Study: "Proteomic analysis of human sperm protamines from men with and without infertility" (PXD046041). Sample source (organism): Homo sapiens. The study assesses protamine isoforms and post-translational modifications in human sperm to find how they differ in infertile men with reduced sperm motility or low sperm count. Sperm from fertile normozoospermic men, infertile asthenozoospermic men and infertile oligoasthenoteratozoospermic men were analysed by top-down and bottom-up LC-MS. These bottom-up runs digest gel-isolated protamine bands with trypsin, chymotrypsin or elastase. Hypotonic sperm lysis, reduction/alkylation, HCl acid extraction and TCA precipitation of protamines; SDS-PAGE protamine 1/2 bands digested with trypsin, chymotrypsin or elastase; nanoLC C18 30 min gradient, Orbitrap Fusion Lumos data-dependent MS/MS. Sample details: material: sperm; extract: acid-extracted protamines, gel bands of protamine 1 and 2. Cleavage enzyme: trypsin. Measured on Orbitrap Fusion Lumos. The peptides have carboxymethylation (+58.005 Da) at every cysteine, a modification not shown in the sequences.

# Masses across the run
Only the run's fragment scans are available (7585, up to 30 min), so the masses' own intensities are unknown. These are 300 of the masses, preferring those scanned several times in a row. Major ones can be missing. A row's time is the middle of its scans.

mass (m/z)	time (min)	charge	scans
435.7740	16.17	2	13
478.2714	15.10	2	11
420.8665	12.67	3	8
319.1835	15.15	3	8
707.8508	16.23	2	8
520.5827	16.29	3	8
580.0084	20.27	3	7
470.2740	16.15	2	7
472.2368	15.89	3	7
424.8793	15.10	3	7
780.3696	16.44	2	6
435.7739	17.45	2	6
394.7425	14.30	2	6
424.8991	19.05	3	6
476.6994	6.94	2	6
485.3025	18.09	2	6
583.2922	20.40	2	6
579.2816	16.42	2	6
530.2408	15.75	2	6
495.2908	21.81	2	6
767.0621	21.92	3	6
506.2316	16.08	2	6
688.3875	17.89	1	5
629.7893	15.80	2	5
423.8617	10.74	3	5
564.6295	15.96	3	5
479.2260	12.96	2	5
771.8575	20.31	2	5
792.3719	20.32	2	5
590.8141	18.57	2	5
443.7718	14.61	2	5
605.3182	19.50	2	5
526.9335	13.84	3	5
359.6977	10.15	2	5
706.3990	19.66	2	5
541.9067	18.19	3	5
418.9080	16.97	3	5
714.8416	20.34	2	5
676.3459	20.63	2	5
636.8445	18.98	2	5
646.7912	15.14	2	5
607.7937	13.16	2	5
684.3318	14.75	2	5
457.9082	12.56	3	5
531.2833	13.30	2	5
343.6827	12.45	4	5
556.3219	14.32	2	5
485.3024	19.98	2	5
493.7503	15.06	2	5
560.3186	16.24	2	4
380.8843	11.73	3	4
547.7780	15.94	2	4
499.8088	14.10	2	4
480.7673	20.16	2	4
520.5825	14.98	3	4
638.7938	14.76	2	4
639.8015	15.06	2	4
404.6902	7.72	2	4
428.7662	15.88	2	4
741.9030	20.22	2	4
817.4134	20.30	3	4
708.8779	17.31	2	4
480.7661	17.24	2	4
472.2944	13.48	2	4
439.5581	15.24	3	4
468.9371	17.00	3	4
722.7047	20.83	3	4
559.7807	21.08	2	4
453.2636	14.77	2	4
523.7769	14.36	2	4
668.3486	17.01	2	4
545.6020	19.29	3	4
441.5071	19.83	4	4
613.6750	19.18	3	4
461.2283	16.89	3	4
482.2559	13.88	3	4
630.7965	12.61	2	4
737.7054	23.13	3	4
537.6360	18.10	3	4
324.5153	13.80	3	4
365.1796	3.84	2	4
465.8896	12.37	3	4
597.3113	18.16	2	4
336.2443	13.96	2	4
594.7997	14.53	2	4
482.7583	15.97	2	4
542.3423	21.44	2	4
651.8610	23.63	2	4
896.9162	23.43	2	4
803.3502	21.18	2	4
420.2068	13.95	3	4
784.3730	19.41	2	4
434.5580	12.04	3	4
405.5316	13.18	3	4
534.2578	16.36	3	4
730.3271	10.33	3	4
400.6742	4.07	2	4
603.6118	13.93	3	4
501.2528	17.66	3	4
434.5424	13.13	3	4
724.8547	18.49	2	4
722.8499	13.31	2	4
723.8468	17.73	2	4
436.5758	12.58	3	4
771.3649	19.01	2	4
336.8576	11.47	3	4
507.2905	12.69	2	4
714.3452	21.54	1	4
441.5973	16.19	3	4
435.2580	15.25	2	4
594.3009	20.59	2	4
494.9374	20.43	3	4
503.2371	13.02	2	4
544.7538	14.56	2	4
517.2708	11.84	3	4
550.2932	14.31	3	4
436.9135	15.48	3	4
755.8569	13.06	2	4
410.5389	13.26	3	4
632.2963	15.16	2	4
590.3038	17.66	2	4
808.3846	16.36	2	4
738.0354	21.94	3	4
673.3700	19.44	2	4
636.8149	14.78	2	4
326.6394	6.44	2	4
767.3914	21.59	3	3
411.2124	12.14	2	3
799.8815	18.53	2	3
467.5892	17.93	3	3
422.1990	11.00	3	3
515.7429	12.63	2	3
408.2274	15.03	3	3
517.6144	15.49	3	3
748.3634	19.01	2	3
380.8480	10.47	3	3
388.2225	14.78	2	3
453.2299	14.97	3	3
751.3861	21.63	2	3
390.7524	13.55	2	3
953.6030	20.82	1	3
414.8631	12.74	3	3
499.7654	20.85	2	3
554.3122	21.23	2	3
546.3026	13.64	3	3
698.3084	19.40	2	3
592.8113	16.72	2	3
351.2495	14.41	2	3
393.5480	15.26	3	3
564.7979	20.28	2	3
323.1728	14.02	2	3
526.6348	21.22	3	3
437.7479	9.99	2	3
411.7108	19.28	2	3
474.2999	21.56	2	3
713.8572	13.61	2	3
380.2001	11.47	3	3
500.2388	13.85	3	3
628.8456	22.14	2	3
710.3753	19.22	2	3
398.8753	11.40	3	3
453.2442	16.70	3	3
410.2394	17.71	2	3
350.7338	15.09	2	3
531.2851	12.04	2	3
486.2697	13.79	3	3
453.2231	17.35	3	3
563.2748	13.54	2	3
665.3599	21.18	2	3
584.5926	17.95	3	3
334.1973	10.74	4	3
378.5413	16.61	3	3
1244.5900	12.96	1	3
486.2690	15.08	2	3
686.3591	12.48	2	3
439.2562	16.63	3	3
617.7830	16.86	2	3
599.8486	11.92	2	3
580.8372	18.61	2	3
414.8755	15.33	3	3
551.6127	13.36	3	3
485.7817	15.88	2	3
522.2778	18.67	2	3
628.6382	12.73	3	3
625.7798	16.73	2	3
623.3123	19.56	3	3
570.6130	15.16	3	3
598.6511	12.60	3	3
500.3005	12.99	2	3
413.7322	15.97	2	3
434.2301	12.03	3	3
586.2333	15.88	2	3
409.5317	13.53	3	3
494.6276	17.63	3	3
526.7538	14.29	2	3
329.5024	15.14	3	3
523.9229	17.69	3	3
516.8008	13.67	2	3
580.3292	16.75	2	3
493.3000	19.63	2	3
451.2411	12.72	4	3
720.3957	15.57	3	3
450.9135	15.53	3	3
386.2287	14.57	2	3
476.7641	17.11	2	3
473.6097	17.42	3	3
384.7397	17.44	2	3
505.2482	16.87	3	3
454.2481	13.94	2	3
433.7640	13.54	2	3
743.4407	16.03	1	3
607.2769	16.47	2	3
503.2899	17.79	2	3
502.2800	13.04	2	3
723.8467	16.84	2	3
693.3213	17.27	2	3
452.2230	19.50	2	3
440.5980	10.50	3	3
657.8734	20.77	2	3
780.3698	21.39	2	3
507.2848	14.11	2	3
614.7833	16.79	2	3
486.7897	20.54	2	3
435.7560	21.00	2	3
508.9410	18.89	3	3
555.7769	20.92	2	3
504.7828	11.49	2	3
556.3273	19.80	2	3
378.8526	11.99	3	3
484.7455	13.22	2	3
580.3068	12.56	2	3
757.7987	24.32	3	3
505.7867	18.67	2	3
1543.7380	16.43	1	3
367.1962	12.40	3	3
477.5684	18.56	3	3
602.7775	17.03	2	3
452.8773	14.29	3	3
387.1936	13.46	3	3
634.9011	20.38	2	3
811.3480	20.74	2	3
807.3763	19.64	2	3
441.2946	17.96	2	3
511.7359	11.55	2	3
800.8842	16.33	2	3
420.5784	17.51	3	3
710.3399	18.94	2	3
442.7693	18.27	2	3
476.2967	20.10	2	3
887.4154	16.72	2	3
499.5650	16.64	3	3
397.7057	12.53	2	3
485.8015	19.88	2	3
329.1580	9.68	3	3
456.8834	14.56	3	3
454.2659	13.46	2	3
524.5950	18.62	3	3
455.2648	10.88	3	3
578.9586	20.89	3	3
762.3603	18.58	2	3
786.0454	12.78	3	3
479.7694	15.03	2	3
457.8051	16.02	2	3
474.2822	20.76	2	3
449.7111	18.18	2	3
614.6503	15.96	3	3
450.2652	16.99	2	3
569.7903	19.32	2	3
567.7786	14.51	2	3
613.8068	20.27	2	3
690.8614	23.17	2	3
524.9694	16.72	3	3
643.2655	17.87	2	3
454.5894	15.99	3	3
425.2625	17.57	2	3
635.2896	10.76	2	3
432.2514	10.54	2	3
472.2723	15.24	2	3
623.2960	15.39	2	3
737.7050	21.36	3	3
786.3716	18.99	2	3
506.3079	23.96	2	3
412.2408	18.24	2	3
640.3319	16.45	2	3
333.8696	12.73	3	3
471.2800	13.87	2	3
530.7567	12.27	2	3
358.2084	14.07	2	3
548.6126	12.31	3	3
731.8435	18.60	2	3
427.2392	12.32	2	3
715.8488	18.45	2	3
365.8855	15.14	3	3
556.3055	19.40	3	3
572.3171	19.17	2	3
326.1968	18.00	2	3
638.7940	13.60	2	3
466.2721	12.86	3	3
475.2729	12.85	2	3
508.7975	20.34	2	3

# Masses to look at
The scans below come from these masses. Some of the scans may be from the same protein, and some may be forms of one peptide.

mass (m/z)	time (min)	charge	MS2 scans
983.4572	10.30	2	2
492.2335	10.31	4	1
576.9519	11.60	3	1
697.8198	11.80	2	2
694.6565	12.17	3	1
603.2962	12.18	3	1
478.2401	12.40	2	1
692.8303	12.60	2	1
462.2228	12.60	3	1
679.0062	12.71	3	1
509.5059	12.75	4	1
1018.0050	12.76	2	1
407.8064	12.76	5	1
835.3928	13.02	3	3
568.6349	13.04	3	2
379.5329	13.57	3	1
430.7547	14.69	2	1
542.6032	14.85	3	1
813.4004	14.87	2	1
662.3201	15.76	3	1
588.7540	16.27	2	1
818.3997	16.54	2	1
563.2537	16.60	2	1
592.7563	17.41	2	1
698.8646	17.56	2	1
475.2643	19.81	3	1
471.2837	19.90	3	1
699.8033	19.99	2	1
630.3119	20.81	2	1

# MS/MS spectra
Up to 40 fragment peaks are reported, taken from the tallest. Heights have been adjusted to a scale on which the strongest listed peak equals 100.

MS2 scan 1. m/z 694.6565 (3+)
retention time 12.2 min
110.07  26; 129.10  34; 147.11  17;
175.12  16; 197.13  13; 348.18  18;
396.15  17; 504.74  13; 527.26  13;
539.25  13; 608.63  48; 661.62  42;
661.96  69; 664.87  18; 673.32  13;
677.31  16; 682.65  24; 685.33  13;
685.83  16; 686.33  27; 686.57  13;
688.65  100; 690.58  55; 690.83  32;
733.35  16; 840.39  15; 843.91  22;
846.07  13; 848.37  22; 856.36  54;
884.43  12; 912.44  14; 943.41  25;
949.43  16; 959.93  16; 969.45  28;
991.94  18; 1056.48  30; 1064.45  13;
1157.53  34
Matched peaks: 110.07 immonium H | 129.10 y1-H2O | 147.11 y1 | 348.18 y6^2 | 396.15 b3 | 504.74 b9-H2O^2 | 527.26 y4 | 608.63 y16^3 | 688.65 p-H2O^3 | 843.91 y15^2 | 856.36 y7 | 912.44 y16^2 | 969.45 y8 | 1056.48 y9 | 1157.53 y10
Hits:
* EEHSSKVQTSLCPAHQDK - 99%

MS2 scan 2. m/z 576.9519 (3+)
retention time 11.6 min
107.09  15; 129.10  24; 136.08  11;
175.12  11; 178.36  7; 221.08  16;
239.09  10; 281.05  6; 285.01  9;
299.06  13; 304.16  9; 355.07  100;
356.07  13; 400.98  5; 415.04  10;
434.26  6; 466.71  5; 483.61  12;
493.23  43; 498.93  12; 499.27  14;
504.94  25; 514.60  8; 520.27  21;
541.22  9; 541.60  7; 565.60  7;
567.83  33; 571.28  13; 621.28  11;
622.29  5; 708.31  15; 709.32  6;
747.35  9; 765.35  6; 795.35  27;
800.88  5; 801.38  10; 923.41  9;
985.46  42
Matched peaks: 136.08 immonium Y | 175.12 y1 | 304.16 y2 | 571.28 p-NH3^3 | 621.28 y5 | 708.31 y6 | 765.35 y13^2 | 795.35 y7 | 800.88 y14^2 | 801.38 y14^2+i | 923.41 y8
Hits:
* KAN(deam)KISYQSSSTEER - 90%

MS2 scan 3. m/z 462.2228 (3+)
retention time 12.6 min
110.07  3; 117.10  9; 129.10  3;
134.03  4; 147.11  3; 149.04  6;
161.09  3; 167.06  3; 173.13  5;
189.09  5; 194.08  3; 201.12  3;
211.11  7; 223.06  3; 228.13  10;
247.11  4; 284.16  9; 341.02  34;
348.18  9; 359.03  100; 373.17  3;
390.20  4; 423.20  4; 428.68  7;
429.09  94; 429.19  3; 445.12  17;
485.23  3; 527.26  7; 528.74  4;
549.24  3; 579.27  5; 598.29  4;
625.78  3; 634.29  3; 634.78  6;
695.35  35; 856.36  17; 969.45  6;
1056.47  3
Compared with scan 1, the neutral mass is about 697.30 Da lighter. The peaks in common include that scan's y1, y4, y6^2, y7, y8 and y9.
Matched peaks: 110.07 immonium H | 129.10 y1-H2O | 147.11 y1 | 211.11 b2-NH3 | 228.13 b2 | 348.18 y6^2 | 373.17 y3-NH3 | 390.20 y3 | 428.68 y7^2 | 485.23 y8^2 | 527.26 y4 | 528.74 y9^2 | 549.24 int PAHQD | 579.27 y10^2 | 598.29 y5 | 634.29 y11-H2O^2 | 634.78 y11-NH3^2 | 695.35 y6 | 856.36 y7 | 969.45 y8 | 1056.47 y9
Hits:
* VQTSLCPAHQDK - 99%

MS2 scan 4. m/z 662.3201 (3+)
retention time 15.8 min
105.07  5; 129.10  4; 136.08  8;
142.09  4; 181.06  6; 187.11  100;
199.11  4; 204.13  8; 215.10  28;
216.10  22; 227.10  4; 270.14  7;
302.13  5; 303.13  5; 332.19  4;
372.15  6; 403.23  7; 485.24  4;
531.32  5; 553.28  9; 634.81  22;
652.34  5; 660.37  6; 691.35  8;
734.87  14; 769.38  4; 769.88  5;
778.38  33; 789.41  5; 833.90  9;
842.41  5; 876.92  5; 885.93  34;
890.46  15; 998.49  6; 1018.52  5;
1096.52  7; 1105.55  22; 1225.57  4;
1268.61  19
Matched peaks: 129.10 y1-H2O | 136.08 immonium Y | 187.11 a2 | 204.13 y2 | 215.10 b2 | 216.10 int SQ | 302.13 b3 | 303.13 int SQS | 332.19 y3 | 403.23 y4 | 531.32 y5 | 553.28 y10^2 | 634.81 y11^2 | 660.37 y6 | 691.35 y12^2 | 734.87 y13^2 | 769.38 y14-H2O^2 | 769.88 y14-NH3^2 | 778.38 y14^2 | 789.41 y7 | 833.90 y15-NH3^2 | 842.41 y15^2 | 876.92 y16-H2O^2 | 885.93 y16^2 | 890.46 y8 | 1018.52 y9 | 1105.55 y10 | 1268.61 y11
Hits:
* DVSQSSIYSQTEEKAQGK - 99%

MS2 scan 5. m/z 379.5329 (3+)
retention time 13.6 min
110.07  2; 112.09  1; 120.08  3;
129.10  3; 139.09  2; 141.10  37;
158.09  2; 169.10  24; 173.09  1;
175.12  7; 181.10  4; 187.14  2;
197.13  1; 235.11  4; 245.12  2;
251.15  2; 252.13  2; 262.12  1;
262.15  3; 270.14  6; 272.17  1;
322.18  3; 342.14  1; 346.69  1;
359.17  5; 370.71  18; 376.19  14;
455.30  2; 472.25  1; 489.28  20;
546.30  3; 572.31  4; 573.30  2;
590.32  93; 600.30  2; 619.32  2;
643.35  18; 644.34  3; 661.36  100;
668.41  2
Matched peaks: -
Hits: unidentified

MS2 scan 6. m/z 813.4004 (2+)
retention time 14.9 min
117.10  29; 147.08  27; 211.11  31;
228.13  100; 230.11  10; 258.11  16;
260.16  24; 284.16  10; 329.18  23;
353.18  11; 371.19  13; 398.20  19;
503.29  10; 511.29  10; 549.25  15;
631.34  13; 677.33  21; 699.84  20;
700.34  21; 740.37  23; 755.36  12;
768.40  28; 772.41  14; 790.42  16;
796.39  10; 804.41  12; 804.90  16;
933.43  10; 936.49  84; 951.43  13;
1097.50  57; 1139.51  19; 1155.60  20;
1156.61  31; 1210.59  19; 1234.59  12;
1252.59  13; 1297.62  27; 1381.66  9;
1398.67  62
Relative to scan 3, the neutral mass is about 241.14 Da heavier. The peaks in common include scan 3's b2. Shifted by that mass: that scan's y3 to 631.34 (y5 here), y4 to 768.40 (y6 here), y6 to 936.49 (y8 here), y7 to 1097.50 (y9 here), y8 to 1210.59 (y10 here).
Matched peaks: 147.08 y1 | 211.11 b2-NH3 | 228.13 b2 | 230.11 int QT | 260.16 y2 | 329.18 b3 | 398.20 b4-H2O | 503.29 y4 | 511.29 b5-H2O | 631.34 y5 | 677.33 int PAHQDK | 699.84 y12^2 | 700.34 y12^2+i | 740.37 b13^2 | 755.36 y13-NH3^2 | 768.40 y6 | 936.49 y8 | 1097.50 y9 | 1210.59 y10 | 1297.62 y11 | 1398.67 y12
Hits:
* VQTSLCPAHQDKLQ - 99%

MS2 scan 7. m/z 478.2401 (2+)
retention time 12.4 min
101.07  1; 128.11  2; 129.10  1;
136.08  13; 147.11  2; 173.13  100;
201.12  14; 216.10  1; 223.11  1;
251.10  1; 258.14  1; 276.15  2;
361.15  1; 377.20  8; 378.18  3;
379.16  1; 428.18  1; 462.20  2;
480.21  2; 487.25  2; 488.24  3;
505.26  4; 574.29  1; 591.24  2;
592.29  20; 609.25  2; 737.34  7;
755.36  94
Matched peaks: 101.07 immonium Q | 129.10 y1-H2O | 136.08 immonium Y | 147.11 y1 | 173.13 a2 | 201.12 b2 | 216.10 int SQ | 223.11 int YS-CO | 251.10 int YS | 258.14 y2-H2O | 276.15 y2 | 361.15 int YSQ-H2O | 377.20 y3 | 378.18 y6^2 | 379.16 int YSQ | 480.21 int YSQT | 487.25 y4-H2O | 488.24 y4-NH3 | 505.26 y4 | 592.29 y5 | 737.34 y6-H2O | 755.36 y6
Hits:
* SIYSQTEK - 99%

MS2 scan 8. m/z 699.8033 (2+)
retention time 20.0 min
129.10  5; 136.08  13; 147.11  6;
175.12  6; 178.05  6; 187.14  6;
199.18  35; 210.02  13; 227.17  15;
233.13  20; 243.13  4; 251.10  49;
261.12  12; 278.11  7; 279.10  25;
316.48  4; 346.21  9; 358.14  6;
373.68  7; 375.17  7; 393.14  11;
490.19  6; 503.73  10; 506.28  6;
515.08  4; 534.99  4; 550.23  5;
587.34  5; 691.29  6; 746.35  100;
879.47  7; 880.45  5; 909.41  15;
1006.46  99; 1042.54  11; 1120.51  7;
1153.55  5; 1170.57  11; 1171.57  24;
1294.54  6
Matched peaks: 136.08 immonium Y | 233.13 int PY-CO | 251.10 a2 | 261.12 int PY | 278.11 int YN | 279.10 b2 | 373.68 y6^2 | 375.17 int YNP | 393.14 b3 | 490.19 b4 | 503.73 y8^2 | 550.23 y4 | 691.29 p-NH3^2 | 746.35 y6 | 909.41 y7 | 1006.46 y8 | 1120.51 y9
Hits:
* DYNPYPVCRVD - 99%

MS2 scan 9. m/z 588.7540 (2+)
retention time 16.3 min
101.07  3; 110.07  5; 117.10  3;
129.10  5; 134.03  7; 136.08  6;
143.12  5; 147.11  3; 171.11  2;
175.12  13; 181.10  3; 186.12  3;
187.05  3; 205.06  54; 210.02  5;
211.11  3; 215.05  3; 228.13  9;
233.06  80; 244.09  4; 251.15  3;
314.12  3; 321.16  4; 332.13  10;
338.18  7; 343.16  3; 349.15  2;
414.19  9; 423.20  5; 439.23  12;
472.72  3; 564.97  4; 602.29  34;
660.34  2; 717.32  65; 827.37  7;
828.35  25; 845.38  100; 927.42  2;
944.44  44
Matched peaks: 101.07 immonium Q | 134.03 a1 | 136.08 immonium Y | 143.12 int AV-CO | 171.11 int AV | 175.12 y1 | 205.06 a2 | 215.05 b2-H2O | 228.13 int VQ | 233.06 b2 | 244.09 int QD | 314.12 b3-H2O | 321.16 y2-NH3 | 332.13 b3 | 338.18 y2 | 343.16 int VQD | 414.19 y6-H2O^2 | 423.20 y6^2 | 439.23 y3 | 472.72 y7^2 | 602.29 y4 | 717.32 y5 | 827.37 y6-H2O | 828.35 y6-NH3 | 845.38 y6 | 927.42 y7-NH3 | 944.44 y7
Hits:
* CAVQDYTYR - 99%

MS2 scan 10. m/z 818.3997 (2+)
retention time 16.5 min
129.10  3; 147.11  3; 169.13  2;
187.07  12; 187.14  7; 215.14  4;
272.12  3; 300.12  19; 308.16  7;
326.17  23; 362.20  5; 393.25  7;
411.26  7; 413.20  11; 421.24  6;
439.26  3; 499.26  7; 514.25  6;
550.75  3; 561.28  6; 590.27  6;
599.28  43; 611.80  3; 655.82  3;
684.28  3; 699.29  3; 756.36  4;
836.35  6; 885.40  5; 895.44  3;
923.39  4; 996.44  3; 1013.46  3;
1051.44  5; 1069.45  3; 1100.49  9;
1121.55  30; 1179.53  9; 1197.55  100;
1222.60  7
Matched peaks: 129.10 y1-H2O | 147.11 y1 | 187.14 int IT-CO | 215.14 int IT | 308.16 b3-H2O | 326.17 b3 | 362.20 y3 | 411.26 a4 | 421.24 b4-H2O | 439.26 b4 | 499.26 y4 | 550.75 y9^2 | 590.27 y10-H2O^2 | 599.28 y10^2 | 655.82 y11^2 | 699.29 int PSQEQE | 756.36 y6 | 885.40 y7 | 996.44 y8-NH3 | 1013.46 y8 | 1100.49 y9 | 1179.53 y10-H2O | 1197.55 y10
Hits:
* (pyro)-QITIPSQEQEHSQK - 99%

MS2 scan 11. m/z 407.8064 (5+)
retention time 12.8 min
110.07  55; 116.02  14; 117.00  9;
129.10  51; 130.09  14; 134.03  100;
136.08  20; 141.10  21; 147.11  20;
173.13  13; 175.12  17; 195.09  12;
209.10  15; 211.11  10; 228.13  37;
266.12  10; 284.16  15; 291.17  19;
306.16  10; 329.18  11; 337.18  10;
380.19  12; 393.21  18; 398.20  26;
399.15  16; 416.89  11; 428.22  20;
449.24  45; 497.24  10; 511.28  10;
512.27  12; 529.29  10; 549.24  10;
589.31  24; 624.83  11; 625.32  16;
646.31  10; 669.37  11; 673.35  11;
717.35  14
Against scan 6, this peptide measures about 409.21 Da heavier. The peaks in common include scan 6's b2 and b3. Shifted by that mass: scan 6's y2 to 669.37 (y6 here).
Matched peaks: 110.07 immonium H | 129.10 y1-H2O | 130.09 y1-NH3 | 147.11 y1 | 195.09 int HG | 209.10 int AH | 211.11 b2-NH3 | 228.13 b2 | 266.12 int HQ | 291.17 y3 | 306.16 int PAH | 329.18 b3 | 393.21 y10^3 | 398.20 b4-H2O | 416.89 y11^3 | 428.22 y4 | 449.24 y12^3 | 511.28 b5-H2O | 512.27 b5-NH3 | 529.29 b5 | 549.24 int PAHQD | 589.31 y10^2 | 624.83 y11^2 | 669.37 y6 | 673.35 y12^2
Hits:
* VQTSLCPAHQDKLQHGSK - 99%

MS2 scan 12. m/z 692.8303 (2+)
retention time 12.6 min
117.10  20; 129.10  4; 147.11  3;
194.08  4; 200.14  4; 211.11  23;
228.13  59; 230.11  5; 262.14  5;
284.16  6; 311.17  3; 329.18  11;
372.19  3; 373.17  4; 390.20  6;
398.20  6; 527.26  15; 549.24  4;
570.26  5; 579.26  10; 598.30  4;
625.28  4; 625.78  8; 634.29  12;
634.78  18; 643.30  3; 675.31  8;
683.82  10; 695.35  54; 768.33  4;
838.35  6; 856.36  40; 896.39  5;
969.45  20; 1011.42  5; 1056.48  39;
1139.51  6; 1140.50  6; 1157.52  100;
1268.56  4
Same neutral mass as scan 3, in a different charge state and at about the same time. Recurring here: that scan's y3, y4, y5, y6, y7, y8, y9 and y10^2.
Matched peaks: 129.10 y1-H2O | 147.11 y1 | 200.14 a2 | 211.11 b2-NH3 | 228.13 b2 | 230.11 int QT | 262.14 y2 | 311.17 b3-H2O | 329.18 b3 | 372.19 y3-H2O | 373.17 y3-NH3 | 390.20 y3 | 398.20 b4-H2O | 527.26 y4 | 549.24 int PAHQD | 570.26 y10-H2O^2 | 579.26 y10^2 | 598.30 y5 | 634.29 y11-H2O^2 | 634.78 y11-NH3^2 | 643.30 y11^2 | 683.82 p-H2O^2 | 695.35 y6 | 838.35 y7-H2O | 856.36 y7 | 969.45 y8 | 1056.48 y9 | 1139.51 y10-H2O | 1140.50 y10-NH3 | 1157.52 y10 | 1268.56 y11-NH3
Hits:
* VQTSLCPAHQDK - 99%

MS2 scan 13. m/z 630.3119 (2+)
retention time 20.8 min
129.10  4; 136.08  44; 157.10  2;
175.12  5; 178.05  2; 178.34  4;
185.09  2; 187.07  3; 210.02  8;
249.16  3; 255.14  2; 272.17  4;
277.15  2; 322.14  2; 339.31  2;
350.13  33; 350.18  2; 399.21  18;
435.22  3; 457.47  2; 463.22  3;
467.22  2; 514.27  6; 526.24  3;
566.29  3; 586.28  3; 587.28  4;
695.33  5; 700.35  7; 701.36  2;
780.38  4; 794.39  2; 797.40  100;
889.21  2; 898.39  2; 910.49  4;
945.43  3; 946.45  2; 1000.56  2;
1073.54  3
Matched peaks: 136.08 immonium Y | 175.12 y1 | 187.07 b2 | 249.16 int YL-CO | 255.14 y2-NH3 | 272.17 y2 | 277.15 int YL | 322.14 a3 | 350.13 b3 | 399.21 y6^2 | 435.22 a4 | 463.22 b4 | 514.27 y4 | 586.28 y9-NH3^2 | 700.35 y5 | 780.38 y6-NH3 | 797.40 y6 | 910.49 y7 | 1073.54 y8
Hits:
* ADYLPWNQPR - 99%

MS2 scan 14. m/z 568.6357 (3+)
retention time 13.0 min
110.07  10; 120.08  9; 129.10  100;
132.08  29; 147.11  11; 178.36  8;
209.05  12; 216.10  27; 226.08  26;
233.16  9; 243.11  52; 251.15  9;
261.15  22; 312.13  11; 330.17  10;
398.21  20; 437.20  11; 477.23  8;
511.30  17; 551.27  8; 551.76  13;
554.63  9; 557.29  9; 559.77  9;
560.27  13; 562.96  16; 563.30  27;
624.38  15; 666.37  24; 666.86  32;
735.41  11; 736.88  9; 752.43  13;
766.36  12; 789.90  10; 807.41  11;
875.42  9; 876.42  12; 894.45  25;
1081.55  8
Matched peaks: 110.07 immonium H | 129.10 y1-H2O | 147.11 y1 | 216.10 b2 | 261.15 y2 | 398.21 y3 | 511.30 y4 | 562.96 p-NH3^3 | 624.38 y5 | 666.86 y12^2 | 735.41 y6-NH3 | 752.43 y6
Hits:
* SQRHLGGSQ(deam)QLLHNK - 50%
* SQ(deam)RHLGGSQQLLHNK - 30%
* SQRHLGGSQQ(deam)LLHNK - 5%

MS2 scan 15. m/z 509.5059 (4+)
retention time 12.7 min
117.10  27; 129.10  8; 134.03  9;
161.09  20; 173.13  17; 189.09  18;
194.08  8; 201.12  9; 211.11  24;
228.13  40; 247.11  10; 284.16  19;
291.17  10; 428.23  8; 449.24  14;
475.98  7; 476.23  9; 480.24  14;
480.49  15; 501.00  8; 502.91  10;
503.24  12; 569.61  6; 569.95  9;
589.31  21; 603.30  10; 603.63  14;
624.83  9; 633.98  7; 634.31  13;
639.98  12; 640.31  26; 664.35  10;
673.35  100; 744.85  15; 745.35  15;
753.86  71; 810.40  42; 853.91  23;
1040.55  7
The same neutral mass as scan 11, at another charge and at about the same time. Recurring here: that scan's b2, y3, y4, y10^2, y11^2, y12^2 and y12^3.
Matched peaks: 129.10 y1-H2O | 161.09 int TS-CO | 173.13 int SL-CO | 189.09 int TS | 201.12 int SL | 211.11 b2-NH3 | 228.13 b2 | 291.17 y3 | 428.23 y4 | 449.24 y12^3 | 502.91 y13^3 | 503.24 y13^3+i | 569.61 y15^3 | 569.95 y15^3+i | 589.31 y10^2 | 603.30 y16^3 | 603.63 y16^3+i | 624.83 y11^2 | 664.35 y12-H2O^2 | 673.35 y12^2 | 744.85 y13-H2O^2 | 745.35 y13-H2O^2+i | 753.86 y13^2 | 810.40 y14^2 | 853.91 y15^2 | 1040.55 y9
Hits:
* VQTSLCPAHQDKLQHGSK - 99%

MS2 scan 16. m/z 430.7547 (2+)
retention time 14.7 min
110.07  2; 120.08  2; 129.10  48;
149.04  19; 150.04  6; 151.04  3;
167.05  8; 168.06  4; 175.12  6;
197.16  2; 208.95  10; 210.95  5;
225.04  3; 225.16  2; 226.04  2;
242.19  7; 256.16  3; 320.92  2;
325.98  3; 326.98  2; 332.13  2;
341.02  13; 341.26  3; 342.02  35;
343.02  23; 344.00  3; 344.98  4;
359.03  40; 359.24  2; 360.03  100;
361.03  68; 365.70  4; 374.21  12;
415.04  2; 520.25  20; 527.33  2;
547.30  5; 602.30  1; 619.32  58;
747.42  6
Matched peaks: 175.12 y1 | 225.16 b2-NH3 | 242.19 b2 | 332.13 int VCA | 341.26 b3 | 359.24 y3 | 365.70 y6-NH3^2 | 374.21 y6^2 | 520.25 y4 | 602.30 y5-NH3 | 619.32 y5 | 747.42 y6
Hits:
* LKVCALR - 95%

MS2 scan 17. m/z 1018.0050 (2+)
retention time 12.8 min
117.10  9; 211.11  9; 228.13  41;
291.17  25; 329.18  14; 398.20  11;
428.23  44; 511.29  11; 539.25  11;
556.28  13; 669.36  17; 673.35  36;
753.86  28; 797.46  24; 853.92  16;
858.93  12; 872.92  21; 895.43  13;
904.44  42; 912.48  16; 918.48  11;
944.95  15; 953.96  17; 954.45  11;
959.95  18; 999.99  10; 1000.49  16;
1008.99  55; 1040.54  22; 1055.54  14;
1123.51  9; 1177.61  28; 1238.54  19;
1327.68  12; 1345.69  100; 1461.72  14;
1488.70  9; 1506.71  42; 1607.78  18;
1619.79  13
The same neutral mass as scan 11, in a different charge state and at about the same time. Recurring here: that scan's b2, b3, y3, y4, y6 and y12^2.
Matched peaks: 211.11 b2-NH3 | 228.13 b2 | 291.17 y3 | 329.18 b3 | 398.20 b4-H2O | 428.23 y4 | 511.29 b5-H2O | 539.25 y5-NH3 | 556.28 y5 | 669.36 y6 | 673.35 y12^2 | 753.86 y13^2 | 797.46 y7 | 853.92 y15^2 | 872.92 b15^2 | 895.43 y16-H2O^2 | 904.44 y16^2 | 912.48 y8 | 944.95 b17^2 | 959.95 y17-NH3^2 | 1008.99 p-H2O^2 | 1040.54 y9 | 1123.51 b10 | 1177.61 y10 | 1238.54 b11 | 1327.68 y12-H2O | 1345.69 y12 | 1461.72 b13-H2O | 1488.70 y13-H2O | 1506.71 y13 | 1607.78 b14 | 1619.79 y14
Hits:
* VQTSLCPAHQDKLQHGSK - 99%

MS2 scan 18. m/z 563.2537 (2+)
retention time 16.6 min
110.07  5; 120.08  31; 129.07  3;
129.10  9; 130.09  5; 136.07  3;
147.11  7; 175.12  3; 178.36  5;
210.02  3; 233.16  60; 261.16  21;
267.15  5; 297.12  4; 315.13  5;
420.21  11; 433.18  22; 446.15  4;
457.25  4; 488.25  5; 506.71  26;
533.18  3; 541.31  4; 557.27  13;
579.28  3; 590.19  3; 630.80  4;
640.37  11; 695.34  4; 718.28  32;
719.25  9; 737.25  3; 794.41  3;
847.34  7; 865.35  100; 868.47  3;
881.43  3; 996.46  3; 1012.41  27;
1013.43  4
Matched peaks: 110.07 immonium H | 120.08 immonium F | 129.10 y1-H2O | 130.09 y1-NH3 | 147.11 y1 | 233.16 a2 | 261.16 b2 | 420.21 y4 | 433.18 y7^2 | 446.15 int FCH | 506.71 y8^2 | 533.18 int FCHS | 557.27 y5 | 718.28 y6 | 847.34 y7-H2O | 865.35 y7 | 1012.41 y8
Hits:
* LFFCHSGEK - 99%

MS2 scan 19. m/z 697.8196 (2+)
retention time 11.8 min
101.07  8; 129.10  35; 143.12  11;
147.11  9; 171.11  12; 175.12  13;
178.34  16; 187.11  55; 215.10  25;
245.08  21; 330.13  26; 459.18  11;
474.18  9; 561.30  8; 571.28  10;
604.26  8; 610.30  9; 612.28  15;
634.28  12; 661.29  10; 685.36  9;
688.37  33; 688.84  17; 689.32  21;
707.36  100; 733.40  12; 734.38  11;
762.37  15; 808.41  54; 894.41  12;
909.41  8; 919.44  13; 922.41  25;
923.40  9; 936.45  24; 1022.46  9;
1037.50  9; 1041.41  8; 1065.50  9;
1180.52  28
Matched peaks: 101.07 immonium Q | 129.10 y1-H2O | 147.11 y1 | 187.11 a2 | 215.10 b2 | 245.08 int DE | 330.13 b3 | 459.18 b4 | 474.18 int DEQT | 610.30 y6 | 689.32 p-NH3^2 | 707.36 y7 | 808.41 y8 | 919.44 y9-NH3 | 936.45 y9 | 1065.50 y10 | 1180.52 y11
Hits:
* DVDEQTPSTSSTK - 99%

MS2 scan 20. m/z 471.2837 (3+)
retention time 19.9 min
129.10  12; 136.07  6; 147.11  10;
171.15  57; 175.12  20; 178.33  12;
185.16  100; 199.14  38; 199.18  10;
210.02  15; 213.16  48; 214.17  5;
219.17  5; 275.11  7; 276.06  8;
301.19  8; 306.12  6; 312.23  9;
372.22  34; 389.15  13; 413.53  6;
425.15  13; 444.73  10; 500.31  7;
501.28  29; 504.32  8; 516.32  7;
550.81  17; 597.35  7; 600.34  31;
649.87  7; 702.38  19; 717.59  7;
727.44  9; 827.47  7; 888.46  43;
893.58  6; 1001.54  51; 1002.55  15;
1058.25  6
Matched peaks: 129.10 y1-H2O | 147.11 y1 | 171.15 int VV-CO | 185.16 a2 | 199.14 int VV | 213.16 b2 | 275.11 int LC | 276.06 int CN | 312.23 b3 | 372.22 y3 | 389.15 int LCN | 444.73 y7^2 | 500.31 y4 | 501.28 y8^2 | 550.81 y9^2 | 600.34 y10^2 | 649.87 y11^2 | 727.44 y6 | 888.46 y7 | 1001.54 y8
Hits:
* LVVVLCNLKPQK - 99%

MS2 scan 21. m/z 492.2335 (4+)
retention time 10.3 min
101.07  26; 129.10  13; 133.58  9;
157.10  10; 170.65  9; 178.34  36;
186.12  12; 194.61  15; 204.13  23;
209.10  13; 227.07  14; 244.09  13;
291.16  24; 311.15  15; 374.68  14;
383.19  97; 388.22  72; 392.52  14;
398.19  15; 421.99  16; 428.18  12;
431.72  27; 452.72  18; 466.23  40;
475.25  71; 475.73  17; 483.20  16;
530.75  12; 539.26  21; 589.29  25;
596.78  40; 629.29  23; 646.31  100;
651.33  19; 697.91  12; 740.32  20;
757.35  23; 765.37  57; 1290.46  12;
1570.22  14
Matched peaks: 101.07 immonium Q | 129.10 y1-H2O | 186.12 y2-H2O | 194.61 y4^2 | 204.13 y2 | 209.10 b2 | 244.09 int QD | 291.16 y3 | 374.68 b7-NH3^2 | 383.19 b7^2 | 388.22 y4 | 398.19 b11^3 | 431.72 b8^2 | 466.23 b9-H2O^2 | 475.25 y5 | 530.75 b10-NH3^2 | 539.26 b10^2 | 589.29 y6 | 596.78 b11^2 | 629.29 y7-NH3 | 646.31 y7 | 651.33 b6 | 757.35 y8-NH3 | 765.37 b7
Hits:
* AHRGTQNPSQDQGNSPSGK - 99%

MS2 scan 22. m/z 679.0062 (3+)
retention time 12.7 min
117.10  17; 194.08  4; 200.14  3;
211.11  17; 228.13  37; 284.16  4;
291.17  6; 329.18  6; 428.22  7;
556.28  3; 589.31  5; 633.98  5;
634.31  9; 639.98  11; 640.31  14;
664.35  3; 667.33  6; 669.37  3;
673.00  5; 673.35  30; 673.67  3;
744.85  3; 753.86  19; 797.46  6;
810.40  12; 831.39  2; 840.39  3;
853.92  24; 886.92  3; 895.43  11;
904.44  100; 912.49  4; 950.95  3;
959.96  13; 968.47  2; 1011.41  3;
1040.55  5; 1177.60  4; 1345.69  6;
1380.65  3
Same neutral mass as scan 11, in a different charge state and at about the same time. Shared peaks include scan 11's b2, b3, y3, y4, y6, y10^2 and y12^2.
Matched peaks: 200.14 a2 | 211.11 b2-NH3 | 228.13 b2 | 291.17 y3 | 329.18 b3 | 428.22 y4 | 556.28 y5 | 589.31 y10^2 | 664.35 y12-H2O^2 | 669.37 y6 | 673.00 p-H2O^3 | 673.35 y12^2 | 744.85 y13-H2O^2 | 753.86 y13^2 | 797.46 y7 | 810.40 y14^2 | 840.39 b8-H2O | 853.92 y15^2 | 895.43 y16-H2O^2 | 904.44 y16^2 | 912.49 y8 | 959.96 y17-NH3^2 | 968.47 y17^2 | 1040.55 y9 | 1177.60 y10 | 1345.69 y12
Hits:
* VQTSLCPAHQDKLQHGSK - 99%

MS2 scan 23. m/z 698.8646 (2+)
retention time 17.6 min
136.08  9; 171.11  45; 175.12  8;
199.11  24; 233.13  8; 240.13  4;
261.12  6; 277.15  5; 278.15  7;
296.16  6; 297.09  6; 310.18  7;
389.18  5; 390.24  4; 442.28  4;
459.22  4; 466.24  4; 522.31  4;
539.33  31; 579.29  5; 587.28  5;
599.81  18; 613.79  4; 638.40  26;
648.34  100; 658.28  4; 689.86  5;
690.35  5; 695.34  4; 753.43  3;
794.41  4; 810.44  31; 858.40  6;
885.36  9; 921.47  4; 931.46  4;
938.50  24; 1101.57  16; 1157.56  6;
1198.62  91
Matched peaks: 136.08 immonium Y | 171.11 a2 | 175.12 y1 | 199.11 b2 | 233.13 int PY-CO | 261.12 int PY | 278.15 b3-H2O | 296.16 b3 | 389.18 int PYQ | 442.28 y4 | 459.22 b4 | 522.31 y5-NH3 | 539.33 y5 | 587.28 b5 | 599.81 y11^2 | 638.40 y6 | 648.34 y12^2 | 658.28 int PPYQGD | 689.86 p-H2O^2 | 690.35 p-NH3^2 | 753.43 y7 | 810.44 y8 | 858.40 b8 | 921.47 y9-NH3 | 938.50 y9 | 1101.57 y10 | 1198.62 y11
Hits:
* TPPYQGDVPPGIR - 99%

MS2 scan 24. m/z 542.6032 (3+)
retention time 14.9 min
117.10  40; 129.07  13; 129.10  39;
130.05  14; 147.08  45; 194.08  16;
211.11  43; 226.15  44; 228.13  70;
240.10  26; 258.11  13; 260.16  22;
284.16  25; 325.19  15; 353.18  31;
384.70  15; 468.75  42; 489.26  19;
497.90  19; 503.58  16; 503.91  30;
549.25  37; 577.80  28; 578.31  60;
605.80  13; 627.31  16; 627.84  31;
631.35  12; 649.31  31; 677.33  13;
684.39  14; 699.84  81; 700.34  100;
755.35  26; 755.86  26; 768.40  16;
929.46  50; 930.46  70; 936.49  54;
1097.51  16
Same neutral mass as scan 6, at another charge and at about the same time. Shared peaks include scan 6's b2, y1, y2, y5, y6, y8, y9 and y12^2.
Matched peaks: 129.07 y1-H2O | 130.05 y1-NH3 | 147.08 y1 | 211.11 b2-NH3 | 228.13 b2 | 260.16 y2 | 384.70 y6^2 | 468.75 y8^2 | 549.25 y9^2 | 605.80 y10^2 | 631.35 y5 | 649.31 y11^2 | 677.33 int PAHQDK | 699.84 y12^2 | 700.34 y12^2+i | 755.35 y13-NH3^2 | 755.86 y13-NH3^2+i | 768.40 y6 | 936.49 y8 | 1097.51 y9
Hits:
* VQTSLCPAHQDKLQ - 99%

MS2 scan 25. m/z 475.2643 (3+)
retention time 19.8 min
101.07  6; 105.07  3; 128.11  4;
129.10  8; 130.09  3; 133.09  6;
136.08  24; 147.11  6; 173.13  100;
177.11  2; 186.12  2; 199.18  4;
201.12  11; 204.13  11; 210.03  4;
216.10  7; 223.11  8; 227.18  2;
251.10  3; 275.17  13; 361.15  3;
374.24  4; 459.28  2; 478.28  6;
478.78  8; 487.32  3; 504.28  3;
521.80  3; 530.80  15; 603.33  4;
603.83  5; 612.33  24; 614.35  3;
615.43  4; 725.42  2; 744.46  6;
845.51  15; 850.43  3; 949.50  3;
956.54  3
Against scan 7, the neutral mass is about 468.31 Da heavier. Recurring here: scan 7's b2 and y1. Moved by the same mass, divided by the ion's charge: scan 7's y2 to 744.46 (y7 here), y3 to 845.51 (y8 here), y6^2 to 612.33 (y11^2 here).
Matched peaks: 101.07 immonium Q | 129.10 y1-H2O | 130.09 y1-NH3 | 136.08 immonium Y | 147.11 y1 | 173.13 a2 | 186.12 y2-H2O | 201.12 b2 | 204.13 y2 | 216.10 int SQ | 223.11 int YS-CO | 251.10 int YS | 275.17 y3 | 374.24 y4 | 478.28 y9-H2O^2 | 478.78 y9-NH3^2 | 487.32 y5 | 521.80 y10-H2O^2 | 530.80 y10^2 | 603.33 y11-H2O^2 | 603.83 y11-NH3^2 | 612.33 y11^2 | 744.46 y7 | 845.51 y8 | 956.54 y9-NH3
Hits:
* SIYSQTEKLVAGK - 99%

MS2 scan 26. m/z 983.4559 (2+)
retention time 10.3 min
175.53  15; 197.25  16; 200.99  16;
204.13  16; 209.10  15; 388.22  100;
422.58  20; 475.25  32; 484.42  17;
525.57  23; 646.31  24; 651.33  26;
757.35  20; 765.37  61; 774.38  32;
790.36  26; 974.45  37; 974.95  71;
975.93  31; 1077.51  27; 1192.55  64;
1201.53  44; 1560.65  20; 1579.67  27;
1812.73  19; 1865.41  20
The same neutral mass as scan 21, at another charge and at about the same time. The peaks in common include scan 21's b2, b6, b7, y2, y4, y5 and y7.
Matched peaks: 204.13 y2 | 209.10 b2 | 388.22 y4 | 475.25 y5 | 646.31 y7 | 651.33 b6 | 757.35 y8-NH3 | 765.37 b7 | 774.38 y8 | 974.45 p-H2O^2 | 974.95 p-NH3^2 | 1077.51 b10 | 1192.55 b11 | 1201.53 y12
Hits:
* AHRGTQNPSQDQGNSPSGK - 99%

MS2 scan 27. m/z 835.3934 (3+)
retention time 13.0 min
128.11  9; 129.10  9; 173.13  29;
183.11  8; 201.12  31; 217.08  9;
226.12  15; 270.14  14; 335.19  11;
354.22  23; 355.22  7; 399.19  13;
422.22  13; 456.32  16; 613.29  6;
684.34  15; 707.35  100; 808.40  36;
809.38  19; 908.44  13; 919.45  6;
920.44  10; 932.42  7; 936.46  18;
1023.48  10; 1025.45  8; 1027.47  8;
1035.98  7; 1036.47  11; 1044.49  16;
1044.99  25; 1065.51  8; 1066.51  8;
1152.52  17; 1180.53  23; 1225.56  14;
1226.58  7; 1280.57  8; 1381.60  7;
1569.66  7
Relative to scan 19, this peptide measures about 1109.53 Da heavier. The peaks in common include that scan's y7, y8, y9, y10 and y11.
Matched peaks: 129.10 y1-H2O | 173.13 a2 | 183.11 b2-H2O | 201.12 b2 | 217.08 int SE | 226.12 int PQ | 270.14 b3-H2O | 335.19 y3 | 399.19 b4-H2O | 422.22 y4 | 613.29 b11^2 | 707.35 y7 | 808.40 y8 | 936.46 y9 | 1035.98 y19-NH3^2 | 1036.47 y19-NH3^2+i | 1044.49 y19^2 | 1044.99 y19^2+i | 1065.51 y10 | 1066.51 y10+i | 1152.52 y21^2 | 1180.53 y11 | 1225.56 b11
Hits:
* VTSEPQKPNEDVDEQTPSTSSTK - 90%

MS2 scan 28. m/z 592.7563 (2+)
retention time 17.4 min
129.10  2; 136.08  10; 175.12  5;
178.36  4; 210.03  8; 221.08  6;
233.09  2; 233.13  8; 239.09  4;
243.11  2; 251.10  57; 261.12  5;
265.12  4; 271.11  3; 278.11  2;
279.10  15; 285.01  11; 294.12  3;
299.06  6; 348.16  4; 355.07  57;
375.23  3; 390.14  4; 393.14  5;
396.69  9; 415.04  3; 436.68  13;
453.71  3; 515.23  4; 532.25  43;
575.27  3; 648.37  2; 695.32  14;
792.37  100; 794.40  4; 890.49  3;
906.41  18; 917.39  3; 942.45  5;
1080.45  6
Relative to scan 8, the neutral mass is about 214.09 Da lighter. Recurring here: scan 8's b2 and b3. Moved by the same mass, divided by the ion's charge: scan 8's y6 to 532.25 (y4 here), y7 to 695.32 (y5 here), y8 to 792.37 (y6 here), y8^2 to 396.69 (y6^2 here), y9 to 906.41 (y7 here).
Matched peaks: 136.08 immonium Y | 175.12 y1 | 233.13 int PY-CO | 251.10 a2 | 261.12 int PY | 278.11 int YN | 279.10 b2 | 348.16 y5^2 | 393.14 b3 | 396.69 y6^2 | 453.71 y7^2 | 515.23 y4-NH3 | 532.25 y4 | 695.32 y5 | 792.37 y6 | 906.41 y7
Hits:
* DYNPYPVCR - 99%

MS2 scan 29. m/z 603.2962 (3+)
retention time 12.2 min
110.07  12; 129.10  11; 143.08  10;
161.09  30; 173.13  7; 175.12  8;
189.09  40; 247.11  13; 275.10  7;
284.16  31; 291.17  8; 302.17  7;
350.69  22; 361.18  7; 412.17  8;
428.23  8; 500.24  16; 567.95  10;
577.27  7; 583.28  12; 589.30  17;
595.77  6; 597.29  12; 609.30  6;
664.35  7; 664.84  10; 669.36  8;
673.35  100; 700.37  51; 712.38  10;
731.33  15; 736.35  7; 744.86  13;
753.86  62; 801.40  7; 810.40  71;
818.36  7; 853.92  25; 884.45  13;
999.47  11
Relative to scan 15, the neutral mass is about 227.13 Da lighter. Shared peaks include scan 15's y3, y4, y10^2, y12^2, y13^2, y14^2 and y15^2.
Matched peaks: 110.07 immonium H | 129.10 y1-H2O | 161.09 a2 | 189.09 b2 | 247.11 int LC-CO | 275.10 int LC | 284.16 b3-H2O | 291.17 y3 | 302.17 b3 | 428.23 y4 | 589.30 y10^2 | 597.29 p-H2O^3 | 664.35 y12-H2O^2 | 664.84 y12-H2O^2+i | 669.36 y6 | 673.35 y12^2 | 744.86 y13-H2O^2 | 753.86 y13^2 | 801.40 y14-H2O^2 | 810.40 y14^2 | 853.92 y15^2
Hits:
* TSLCPAHQDKLQHGSK - 99%

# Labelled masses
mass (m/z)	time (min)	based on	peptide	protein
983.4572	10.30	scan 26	AHRGTQNPSQDQGNSPSGK	SEMG1
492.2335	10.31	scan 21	AHRGTQNPSQDQGNSPSGK	SEMG1
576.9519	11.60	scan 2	KAN(deam)KISYQSSSTEER	SEMG1
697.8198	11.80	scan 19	DVDEQTPSTSSTK	CXorf51A
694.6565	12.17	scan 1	EEHSSKVQTSLCPAHQDK	SEMG1
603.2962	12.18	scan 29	TSLCPAHQDKLQHGSK	SEMG1
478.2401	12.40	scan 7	SIYSQTEK	SEMG1
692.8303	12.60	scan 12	VQTSLCPAHQDK	SEMG1
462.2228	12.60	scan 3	VQTSLCPAHQDK	SEMG1
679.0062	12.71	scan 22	VQTSLCPAHQDKLQHGSK	SEMG1
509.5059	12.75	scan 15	VQTSLCPAHQDKLQHGSK	SEMG1
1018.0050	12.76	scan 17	VQTSLCPAHQDKLQHGSK	SEMG1
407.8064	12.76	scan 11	VQTSLCPAHQDKLQHGSK	SEMG1
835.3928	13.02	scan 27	VTSEPQKPNEDVDEQTPSTSSTK	CXorf51A
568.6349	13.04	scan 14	SQRHLGGSQ(deam)QLLHNK (uncertain)	SEMG1
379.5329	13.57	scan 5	unlabelled	-
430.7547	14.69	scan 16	LKVCALR	RPL18
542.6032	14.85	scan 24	VQTSLCPAHQDKLQ	SEMG1
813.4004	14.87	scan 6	VQTSLCPAHQDKLQ	SEMG1
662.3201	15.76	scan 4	DVSQSSIYSQTEEKAQGK	SEMG1
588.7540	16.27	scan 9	CAVQDYTYR	SPMIP6
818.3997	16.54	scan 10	(pyro)-QITIPSQEQEHSQK	SEMG1
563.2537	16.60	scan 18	LFFCHSGEK	SPAG11B (or a close relative)
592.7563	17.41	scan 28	DYNPYPVCR	SAXO1
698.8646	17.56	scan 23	TPPYQGDVPPGIR	SPAG11B
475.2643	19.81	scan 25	SIYSQTEKLVAGK	SEMG1
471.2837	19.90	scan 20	LVVVLCNLKPQK	YARS1
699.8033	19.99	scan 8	DYNPYPVCRVD	SAXO1
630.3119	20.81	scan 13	ADYLPWNQPR	SAXO1

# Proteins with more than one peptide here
- Scans 1, 2, 3, 4, 6, 7, 10, 11, 12, 14, 15, 17, 21, 22, 24, 25, 26 and 29: 12 peptides of Semenogelin-1 (SEMG1, P04279). These scans cover residues 96-110, 135-153, 228-251, 282-296, 308-325, 329-342 and 373-385 of its 462 residues.
- Scans 8, 13 and 28: 3 peptides of Stabilizer of axonemal microtubules 1 (SAXO1, Q8IYX7). These scans cover residues 108-118 and 141-150 of its 474 residues.
- Scans 18 and 23: 2 peptides of Isoform EP2D of Sperm-associated antigen 11B (SPAG11B, Q08648-4). These scans cover residues 67-79 and 92-100 of its 133 residues. 1 of the peptides could also come from a close relative.
- Scans 19 and 27: 2 peptides of Uncharacterized protein CXorf51A (CXorf51A, A0A1B0GTR3). These scans cover residues 4-26 of its 108 residues.